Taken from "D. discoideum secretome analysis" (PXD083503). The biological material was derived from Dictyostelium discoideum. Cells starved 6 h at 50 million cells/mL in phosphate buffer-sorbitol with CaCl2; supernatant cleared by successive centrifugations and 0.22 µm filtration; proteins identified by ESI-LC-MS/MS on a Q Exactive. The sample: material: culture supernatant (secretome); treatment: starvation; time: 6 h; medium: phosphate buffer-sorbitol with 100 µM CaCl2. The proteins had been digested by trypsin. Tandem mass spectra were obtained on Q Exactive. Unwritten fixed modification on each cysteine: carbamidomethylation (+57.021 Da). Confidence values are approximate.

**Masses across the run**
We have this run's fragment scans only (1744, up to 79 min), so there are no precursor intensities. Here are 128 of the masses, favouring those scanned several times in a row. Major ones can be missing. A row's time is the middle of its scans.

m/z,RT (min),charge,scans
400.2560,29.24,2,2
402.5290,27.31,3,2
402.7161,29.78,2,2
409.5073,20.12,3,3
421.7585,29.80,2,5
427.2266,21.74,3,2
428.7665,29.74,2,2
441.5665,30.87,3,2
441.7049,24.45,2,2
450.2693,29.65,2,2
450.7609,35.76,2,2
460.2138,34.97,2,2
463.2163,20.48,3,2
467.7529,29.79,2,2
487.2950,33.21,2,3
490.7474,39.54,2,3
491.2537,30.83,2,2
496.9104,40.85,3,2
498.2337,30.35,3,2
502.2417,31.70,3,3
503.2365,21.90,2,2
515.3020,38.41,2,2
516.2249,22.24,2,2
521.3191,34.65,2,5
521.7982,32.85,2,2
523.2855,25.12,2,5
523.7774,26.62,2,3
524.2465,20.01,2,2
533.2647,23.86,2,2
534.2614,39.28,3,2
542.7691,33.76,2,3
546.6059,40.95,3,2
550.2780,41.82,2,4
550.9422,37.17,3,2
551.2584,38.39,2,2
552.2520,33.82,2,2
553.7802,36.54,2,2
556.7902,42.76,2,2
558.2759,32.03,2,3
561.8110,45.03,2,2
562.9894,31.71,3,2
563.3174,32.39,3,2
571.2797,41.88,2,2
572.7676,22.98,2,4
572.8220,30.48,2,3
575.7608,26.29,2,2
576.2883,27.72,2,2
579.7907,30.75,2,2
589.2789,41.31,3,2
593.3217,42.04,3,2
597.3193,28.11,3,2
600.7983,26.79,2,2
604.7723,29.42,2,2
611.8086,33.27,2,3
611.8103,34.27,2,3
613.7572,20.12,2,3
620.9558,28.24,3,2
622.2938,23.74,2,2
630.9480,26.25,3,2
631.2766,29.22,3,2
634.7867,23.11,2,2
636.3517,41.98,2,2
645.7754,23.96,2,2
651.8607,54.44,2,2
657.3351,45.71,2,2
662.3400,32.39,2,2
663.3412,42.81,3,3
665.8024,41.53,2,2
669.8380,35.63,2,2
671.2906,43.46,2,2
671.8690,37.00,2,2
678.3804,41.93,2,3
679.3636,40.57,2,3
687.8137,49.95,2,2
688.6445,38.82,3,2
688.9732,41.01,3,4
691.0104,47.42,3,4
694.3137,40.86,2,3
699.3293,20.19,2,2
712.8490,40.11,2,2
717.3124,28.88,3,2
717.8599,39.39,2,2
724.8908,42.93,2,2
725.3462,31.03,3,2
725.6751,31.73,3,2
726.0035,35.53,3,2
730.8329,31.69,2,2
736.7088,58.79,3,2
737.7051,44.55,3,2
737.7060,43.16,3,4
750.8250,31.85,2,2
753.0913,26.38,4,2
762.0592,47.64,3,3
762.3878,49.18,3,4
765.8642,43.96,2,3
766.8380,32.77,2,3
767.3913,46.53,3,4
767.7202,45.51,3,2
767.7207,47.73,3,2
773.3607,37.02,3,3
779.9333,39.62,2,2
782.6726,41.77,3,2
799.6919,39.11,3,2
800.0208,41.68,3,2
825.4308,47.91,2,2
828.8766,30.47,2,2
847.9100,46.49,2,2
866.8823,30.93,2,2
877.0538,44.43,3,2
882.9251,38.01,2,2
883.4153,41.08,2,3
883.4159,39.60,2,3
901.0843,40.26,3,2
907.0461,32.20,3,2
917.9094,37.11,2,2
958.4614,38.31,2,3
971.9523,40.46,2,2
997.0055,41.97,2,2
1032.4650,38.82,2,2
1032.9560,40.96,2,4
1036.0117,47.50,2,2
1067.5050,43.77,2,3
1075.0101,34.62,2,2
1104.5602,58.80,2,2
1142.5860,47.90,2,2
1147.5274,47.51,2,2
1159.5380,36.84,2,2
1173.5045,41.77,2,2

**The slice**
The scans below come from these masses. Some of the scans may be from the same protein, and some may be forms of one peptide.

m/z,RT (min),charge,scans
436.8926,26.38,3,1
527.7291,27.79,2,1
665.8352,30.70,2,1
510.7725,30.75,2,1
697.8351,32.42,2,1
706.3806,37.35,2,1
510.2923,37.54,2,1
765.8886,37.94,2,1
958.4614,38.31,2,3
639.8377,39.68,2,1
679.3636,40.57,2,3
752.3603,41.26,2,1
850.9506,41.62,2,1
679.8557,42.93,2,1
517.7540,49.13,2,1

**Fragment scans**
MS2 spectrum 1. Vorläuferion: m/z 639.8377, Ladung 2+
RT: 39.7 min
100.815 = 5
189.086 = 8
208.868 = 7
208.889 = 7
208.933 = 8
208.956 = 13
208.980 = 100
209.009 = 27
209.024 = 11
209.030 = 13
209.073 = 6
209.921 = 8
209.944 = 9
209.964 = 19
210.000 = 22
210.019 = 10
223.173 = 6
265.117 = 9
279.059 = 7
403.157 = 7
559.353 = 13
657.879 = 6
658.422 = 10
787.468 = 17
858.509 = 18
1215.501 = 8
Match: EYQAEVALLSR
Confidence: probable
Source protein: Protein rliB (rliB, Q54YG8) (or a close relative)
Labelled peaks: y8 = 858.509, y7 = 787.468, y5 = 559.353, y6 = 658.422, a2 = 265.117, b3-H2O = 403.157

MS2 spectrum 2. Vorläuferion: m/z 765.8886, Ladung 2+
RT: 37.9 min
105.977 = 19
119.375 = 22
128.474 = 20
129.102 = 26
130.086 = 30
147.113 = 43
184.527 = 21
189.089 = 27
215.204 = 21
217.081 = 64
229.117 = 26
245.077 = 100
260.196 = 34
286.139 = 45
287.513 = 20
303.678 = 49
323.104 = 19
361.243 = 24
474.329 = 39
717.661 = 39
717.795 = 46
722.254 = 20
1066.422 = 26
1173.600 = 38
Match: DEIDNQNEVLTIK
Confidence: probable
Source protein: Protein rliB (rliB, Q54YG8)
Labelled peaks: b2 = 245.077, a2 = 217.081, y1 = 147.113, y4 = 474.329, y10 = 1173.600, y2 = 260.196, y1-NH3 = 130.086, int ID = 229.117, y1-H2O = 129.102, y3 = 361.243

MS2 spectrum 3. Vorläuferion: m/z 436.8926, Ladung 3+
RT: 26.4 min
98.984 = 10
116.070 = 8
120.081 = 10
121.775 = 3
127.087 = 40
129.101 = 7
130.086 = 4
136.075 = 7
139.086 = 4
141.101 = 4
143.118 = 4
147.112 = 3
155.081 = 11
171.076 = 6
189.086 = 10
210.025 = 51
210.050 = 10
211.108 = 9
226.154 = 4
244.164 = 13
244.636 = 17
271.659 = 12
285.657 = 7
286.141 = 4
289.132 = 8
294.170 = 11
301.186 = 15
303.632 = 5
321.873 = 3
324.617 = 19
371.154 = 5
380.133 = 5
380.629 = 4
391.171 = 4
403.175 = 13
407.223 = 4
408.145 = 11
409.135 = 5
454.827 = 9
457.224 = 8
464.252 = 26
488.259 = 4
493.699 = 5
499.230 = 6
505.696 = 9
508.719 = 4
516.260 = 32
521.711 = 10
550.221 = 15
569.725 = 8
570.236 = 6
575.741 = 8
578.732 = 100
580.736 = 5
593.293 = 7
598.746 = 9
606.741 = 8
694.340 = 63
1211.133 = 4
Match: CKNIVTEYGPK
Confidence: confident
Source protein: Saposin B domain-containing protein (DDB_G0269616, B0G0Z4)
Labelled peaks: y6 = 694.340, b4 = 516.260, y4 = 464.252, y3 = 301.186, y2 = 244.164, b3 = 403.175, b2 = 289.132, y1-H2O = 129.101, y5 = 593.293, imm(Y) = 136.075, b4-NH3 = 499.230, y2-H2O = 226.154, y1-NH3 = 130.086, y1 = 147.112

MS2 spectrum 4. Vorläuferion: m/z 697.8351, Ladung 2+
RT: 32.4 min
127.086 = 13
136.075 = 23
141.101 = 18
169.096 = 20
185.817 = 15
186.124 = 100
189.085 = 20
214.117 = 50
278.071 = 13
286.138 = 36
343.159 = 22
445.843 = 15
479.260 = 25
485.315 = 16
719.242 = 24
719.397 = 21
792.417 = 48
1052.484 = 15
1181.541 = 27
Match: NVEMEPQAFTTK
Confidence: probable
Source protein: Protein rliB (rliB, Q54YG8)
Labelled peaks: a2 = 186.124, b2 = 214.117, y7 = 792.417, y10 = 1181.541, y4-NH3 = 479.260, b3 = 343.159

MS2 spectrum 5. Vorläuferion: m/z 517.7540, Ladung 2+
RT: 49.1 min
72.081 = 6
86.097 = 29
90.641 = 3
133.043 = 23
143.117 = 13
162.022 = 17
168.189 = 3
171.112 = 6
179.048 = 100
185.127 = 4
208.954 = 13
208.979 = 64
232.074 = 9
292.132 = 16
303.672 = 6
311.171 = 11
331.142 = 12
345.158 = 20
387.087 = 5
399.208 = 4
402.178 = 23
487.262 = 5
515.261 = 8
Match: AVCAIIDLC
Confidence: confident
Source protein: Saposin B domain-containing protein (DDB_G0269616, B0G0Z4)
Labelled peaks: y1 = 179.048, imm(L/I) = 86.097, b4 = 402.178, imm(C(cam)) = 133.043, int CAI = 345.158, y2 = 292.132, a2 = 143.117, b3 = 331.142, int CA = 232.074, b5 = 515.261, imm(V) = 72.081, b2 = 171.112, int AI = 185.127

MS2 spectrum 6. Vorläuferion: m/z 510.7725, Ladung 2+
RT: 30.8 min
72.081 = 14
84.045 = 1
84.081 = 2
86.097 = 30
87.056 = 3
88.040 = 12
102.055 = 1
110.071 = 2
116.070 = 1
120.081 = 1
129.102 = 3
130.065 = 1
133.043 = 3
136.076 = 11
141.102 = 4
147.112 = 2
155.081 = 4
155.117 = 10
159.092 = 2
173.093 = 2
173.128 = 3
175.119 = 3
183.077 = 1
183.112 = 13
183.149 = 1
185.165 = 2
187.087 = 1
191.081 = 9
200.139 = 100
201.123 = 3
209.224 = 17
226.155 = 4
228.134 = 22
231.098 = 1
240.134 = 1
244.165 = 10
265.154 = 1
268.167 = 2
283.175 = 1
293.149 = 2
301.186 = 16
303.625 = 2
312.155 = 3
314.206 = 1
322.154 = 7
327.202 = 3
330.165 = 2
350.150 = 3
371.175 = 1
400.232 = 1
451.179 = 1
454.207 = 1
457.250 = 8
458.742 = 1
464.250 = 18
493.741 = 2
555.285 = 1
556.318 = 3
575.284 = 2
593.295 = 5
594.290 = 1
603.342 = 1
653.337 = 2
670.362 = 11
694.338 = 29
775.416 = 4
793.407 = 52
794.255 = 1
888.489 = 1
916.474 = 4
Against scan 3, this peptide measures about 288.13 Da lighter. Recurring here: that scan's y1, y2, y3, y4, y5 and y6. Shifted by that mass: that scan's b4 to 228.134 (b2 here).
Match: NIVTEYGPK
Confidence: confident
Source protein: Saposin B domain-containing protein (DDB_G0269616, B0G0Z4)
Labelled peaks: a2 = 200.139, y7 = 793.407, imm(L/I) = 86.097, y6 = 694.338, b2 = 228.134, y4 = 464.250, y3 = 301.186, imm(V) = 72.081, int VT-H2O = 183.112, imm(Y) = 136.076, y2 = 244.165, y5 = 593.295, y2-H2O = 226.155, int GP = 155.081, a1 = 87.056, b3 = 327.202, y1-H2O = 129.102, int VT-CO = 173.128, int VTE-H2O = 312.155, int VT = 201.123, y1 = 147.112, imm(K-NH3) = 84.081, y5-H2O = 575.284, int VTE = 330.165, imm(E-H2O) = 84.045, imm(E) = 102.055, int IVT = 314.206, int TEYG = 451.179, y3-H2O = 283.175, int TE = 231.098

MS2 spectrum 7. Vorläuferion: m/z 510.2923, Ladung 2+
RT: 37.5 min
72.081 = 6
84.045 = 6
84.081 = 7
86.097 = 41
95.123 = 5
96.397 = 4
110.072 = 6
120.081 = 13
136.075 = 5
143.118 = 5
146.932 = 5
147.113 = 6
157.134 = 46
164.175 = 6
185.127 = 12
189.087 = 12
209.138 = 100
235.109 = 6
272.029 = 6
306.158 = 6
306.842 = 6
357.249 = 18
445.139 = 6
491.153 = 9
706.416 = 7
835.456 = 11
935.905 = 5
Match: AIEFTTPIK
Confidence: likely
Source protein: Protein rliB (rliB, Q54YG8), if the peptide is right
Labelled peaks: a2 = 157.134, imm(L/I) = 86.097, y3 = 357.249, imm(F) = 120.081, b2 = 185.127, y7 = 835.456, imm(K-NH3) = 84.081, y6 = 706.416, y1 = 147.113, imm(E-H2O) = 84.045

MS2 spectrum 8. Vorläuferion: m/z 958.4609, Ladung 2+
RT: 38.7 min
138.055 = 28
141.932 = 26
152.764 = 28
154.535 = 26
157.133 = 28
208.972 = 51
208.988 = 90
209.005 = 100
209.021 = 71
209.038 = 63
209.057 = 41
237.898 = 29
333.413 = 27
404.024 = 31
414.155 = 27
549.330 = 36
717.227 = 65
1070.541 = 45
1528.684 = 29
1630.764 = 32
Match: unassigned

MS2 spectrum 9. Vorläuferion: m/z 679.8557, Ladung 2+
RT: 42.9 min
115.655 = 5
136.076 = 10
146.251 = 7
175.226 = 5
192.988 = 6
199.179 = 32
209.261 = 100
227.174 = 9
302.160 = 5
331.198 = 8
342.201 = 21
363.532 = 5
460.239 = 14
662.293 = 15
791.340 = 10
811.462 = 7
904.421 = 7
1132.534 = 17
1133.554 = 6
Match: IIDLLESN(+0.98)ESPK
Confidence: confident
Source protein: Saposin B domain-containing protein (DDB_G0269616, B0G0Z4)
Labelled peaks: a2 = 199.179, b3 = 342.201, y10 = 1132.534, y6 = 662.293, y4 = 460.239, y7 = 791.340, b2 = 227.174, y3 = 331.198, y8 = 904.421

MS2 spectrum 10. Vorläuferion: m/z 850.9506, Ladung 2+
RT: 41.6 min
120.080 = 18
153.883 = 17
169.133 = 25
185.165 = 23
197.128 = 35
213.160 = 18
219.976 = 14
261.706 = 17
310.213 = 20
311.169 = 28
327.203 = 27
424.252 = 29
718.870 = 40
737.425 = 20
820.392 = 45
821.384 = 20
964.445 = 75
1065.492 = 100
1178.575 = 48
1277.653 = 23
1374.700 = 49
Match: IVNPVLTGSPAESFNR
Confidence: probable
Source protein: Protein rliB (rliB, Q54YG8)
Labelled peaks: y10 = 1065.492, y9 = 964.445, y13 = 1374.700, y11 = 1178.575, y7 = 820.392, int PV = 197.128, b4 = 424.252, int VNP = 311.169, b3 = 327.203, int PV-CO = 169.133, y12 = 1277.653, a2 = 185.165, int PVL = 310.213, b2 = 213.160, imm(F) = 120.080

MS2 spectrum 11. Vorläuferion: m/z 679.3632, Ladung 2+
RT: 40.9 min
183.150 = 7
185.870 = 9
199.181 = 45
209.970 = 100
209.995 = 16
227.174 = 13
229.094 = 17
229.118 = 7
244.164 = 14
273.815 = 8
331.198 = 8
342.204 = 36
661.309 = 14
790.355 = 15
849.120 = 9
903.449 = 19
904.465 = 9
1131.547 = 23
Compared with scan 9, the neutral mass is about 0.98 Da lighter. Shared peaks include that scan's b2, b3 and y3. Moved by the same mass: that scan's y6 to 661.309, y7 to 790.355, y8 to 903.449, y10 to 1131.547.
Match: IIDLLESNESPK
Confidence: confident
Source protein: Saposin B domain-containing protein (DDB_G0269616, B0G0Z4)
Labelled peaks: a2 = 199.181, b3 = 342.204, y10 = 1131.547, y8 = 903.449, y7 = 790.355, y2 = 244.164, y6 = 661.309, b2 = 227.174, y3 = 331.198, int ID = 229.118

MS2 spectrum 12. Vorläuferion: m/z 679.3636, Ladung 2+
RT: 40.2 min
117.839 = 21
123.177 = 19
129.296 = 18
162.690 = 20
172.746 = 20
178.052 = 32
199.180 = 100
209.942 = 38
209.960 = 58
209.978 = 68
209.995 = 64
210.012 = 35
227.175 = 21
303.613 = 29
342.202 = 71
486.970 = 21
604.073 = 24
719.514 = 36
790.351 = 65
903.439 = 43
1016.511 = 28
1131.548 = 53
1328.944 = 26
The same precursor as scan 11. The peaks in common include scan 11's b2, b3, y7, y8 and y10.
Match: IIDLLESNESPK
Confidence: probable
Source protein: Saposin B domain-containing protein (DDB_G0269616, B0G0Z4)
Labelled peaks: a2 = 199.180, b3 = 342.202, y7 = 790.351, y10 = 1131.548, y8 = 903.439, y9 = 1016.511, b2 = 227.175

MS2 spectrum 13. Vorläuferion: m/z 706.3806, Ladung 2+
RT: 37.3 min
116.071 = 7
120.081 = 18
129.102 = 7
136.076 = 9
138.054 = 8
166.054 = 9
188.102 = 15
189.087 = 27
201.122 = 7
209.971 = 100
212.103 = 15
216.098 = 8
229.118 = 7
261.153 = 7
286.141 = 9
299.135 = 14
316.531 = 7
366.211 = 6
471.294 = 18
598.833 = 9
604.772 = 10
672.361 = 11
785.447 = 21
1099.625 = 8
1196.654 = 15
Match: NTPNSILSNPLNK
Confidence: confident
Source protein: Transmembrane protein (DDB_G0275799, Q553I2)
Labelled peaks: y7 = 785.447, y4 = 471.294, a2 = 188.102, y11 = 1196.654, int PNS = 299.135, y6 = 672.361, y11^2 = 598.833, b2 = 216.098, y10 = 1099.625, y2 = 261.153, y1-H2O = 129.102

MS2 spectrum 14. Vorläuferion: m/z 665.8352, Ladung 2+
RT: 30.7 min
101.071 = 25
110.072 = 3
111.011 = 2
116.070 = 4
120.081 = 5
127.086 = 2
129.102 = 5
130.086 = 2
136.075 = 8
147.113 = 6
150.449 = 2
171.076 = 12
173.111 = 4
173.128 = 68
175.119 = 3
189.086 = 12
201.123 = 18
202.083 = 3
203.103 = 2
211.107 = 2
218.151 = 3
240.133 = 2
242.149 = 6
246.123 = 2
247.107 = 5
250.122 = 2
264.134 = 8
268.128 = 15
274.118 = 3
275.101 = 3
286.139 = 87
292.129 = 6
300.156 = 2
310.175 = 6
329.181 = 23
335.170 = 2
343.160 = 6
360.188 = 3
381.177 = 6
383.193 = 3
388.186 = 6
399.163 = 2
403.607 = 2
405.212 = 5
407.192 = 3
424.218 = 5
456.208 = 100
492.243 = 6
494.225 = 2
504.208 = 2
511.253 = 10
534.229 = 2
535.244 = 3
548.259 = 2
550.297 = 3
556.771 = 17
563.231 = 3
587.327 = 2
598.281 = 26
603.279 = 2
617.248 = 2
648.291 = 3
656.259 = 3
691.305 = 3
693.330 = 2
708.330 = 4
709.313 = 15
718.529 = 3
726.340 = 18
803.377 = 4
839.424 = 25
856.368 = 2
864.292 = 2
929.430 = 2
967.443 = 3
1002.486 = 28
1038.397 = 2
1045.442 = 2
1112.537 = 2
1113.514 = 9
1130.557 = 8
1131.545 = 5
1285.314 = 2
Match: SIQYLQSSNYK
Confidence: confident
Source protein: Serine protease K12H4.7 (DDB_G0274663, Q555E5)
Labelled peaks: a2 = 173.128, y8 = 1002.486, y5 = 598.281, y7 = 839.424, imm(Q) = 101.071, b3 = 329.181, b2 = 201.123, y6 = 726.340, y9-H2O^2 = 556.771, y6-NH3 = 709.313, y4 = 511.253, y9-NH3 = 1113.514, imm(Y) = 136.075, int QY-CO = 264.134, int QY = 292.129, int IQ = 242.149, y2 = 310.175, y1 = 147.113, b4 = 492.243, y3 = 424.218, y1-H2O = 129.102, int IQY = 405.212, y6-H2O = 708.330, y3-NH3 = 407.192, int SN = 202.083, y1-NH3 = 130.086, y9-H2O = 1112.537, y4-NH3 = 494.225

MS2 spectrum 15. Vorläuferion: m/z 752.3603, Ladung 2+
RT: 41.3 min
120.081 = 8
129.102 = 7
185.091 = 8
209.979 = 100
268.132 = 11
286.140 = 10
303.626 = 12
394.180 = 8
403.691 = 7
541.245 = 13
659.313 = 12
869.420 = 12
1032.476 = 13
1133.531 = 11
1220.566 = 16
Match: VSPSTYTNIFCSK
Confidence: confident
Source protein: Uncharacterized protein (DDB_G0285219, Q54NI9)
Labelled peaks: y10 = 1220.566, y8 = 1032.476, y4 = 541.245, y7 = 869.420, y11^2 = 659.313, int PST-H2O = 268.132, y9 = 1133.531, int PST = 286.140, imm(F) = 120.081, y3 = 394.180, y1-H2O = 129.102

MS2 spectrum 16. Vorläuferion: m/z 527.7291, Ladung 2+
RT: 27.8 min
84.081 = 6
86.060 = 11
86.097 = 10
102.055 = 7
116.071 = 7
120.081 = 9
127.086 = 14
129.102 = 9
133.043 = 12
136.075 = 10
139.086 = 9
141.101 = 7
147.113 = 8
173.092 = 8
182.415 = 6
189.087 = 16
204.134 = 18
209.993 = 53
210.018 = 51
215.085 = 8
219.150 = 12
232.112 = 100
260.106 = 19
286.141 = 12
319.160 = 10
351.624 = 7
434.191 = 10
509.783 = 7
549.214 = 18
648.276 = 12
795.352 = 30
Match: CVFVDDDGK
Confidence: confident
Source protein: MRH domain-containing protein (DDB_G0277227, Q86K59)
Labelled peaks: a2 = 232.112, y7 = 795.352, b2 = 260.106, y5 = 549.214, y2 = 204.134, a1 = 133.043, y6 = 648.276, y4 = 434.191, y3 = 319.160, imm(F) = 120.081, y1-H2O = 129.102, y1 = 147.113, imm(K-NH3) = 84.081

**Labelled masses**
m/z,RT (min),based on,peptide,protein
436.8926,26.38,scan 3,CKNIVTEYGPK,Saposin B domain-containing protein (B0G0Z4)
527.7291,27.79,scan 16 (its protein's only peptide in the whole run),CVFVDDDGK,MRH domain-containing protein (Q86K59) (rests on one peptide)
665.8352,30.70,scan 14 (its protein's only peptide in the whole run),SIQYLQSSNYK,Serine protease K12H4.7 (Q555E5) (rests on one peptide)
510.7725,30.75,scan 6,NIVTEYGPK,Saposin B domain-containing protein (B0G0Z4)
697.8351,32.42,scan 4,NVEMEPQAFTTK,rliB
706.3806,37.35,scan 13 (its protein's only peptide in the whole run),NTPNSILSNPLNK,Transmembrane protein (Q553I2) (rests on one peptide)
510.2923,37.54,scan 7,AIEFTTPIK (uncertain),"rliB, if the peptide is right"
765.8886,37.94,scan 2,DEIDNQNEVLTIK,rliB
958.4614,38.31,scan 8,unknown,-
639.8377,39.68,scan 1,EYQAEVALLSR,rliB (or a close relative)
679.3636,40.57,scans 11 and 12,IIDLLESNESPK,Saposin B domain-containing protein (B0G0Z4)
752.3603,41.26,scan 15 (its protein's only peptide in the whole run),VSPSTYTNIFCSK,Uncharacterized protein (Q54NI9) (rests on one peptide)
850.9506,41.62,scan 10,IVNPVLTGSPAESFNR,rliB
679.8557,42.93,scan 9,IIDLLESN(+0.98)ESPK,Saposin B domain-containing protein (B0G0Z4)
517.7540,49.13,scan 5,AVCAIIDLC,Saposin B domain-containing protein (B0G0Z4)

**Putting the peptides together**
- Scans 1, 2, 4 and 10: 4 peptides of Protein rliB (rliB, Q54YG8). These scans cover residues 424-436, 458-468, 652-663 and 1059-1074 of its 1117 residues. 1 of the peptides could also come from a close relative. Scan 7 may belong here too.
- Scans 3, 5, 6, 9, 11 and 12: 4 peptides of Saposin B domain-containing protein (DDB_G0269616, B0G0Z4). These scans cover residues 81-112 of its 112 residues.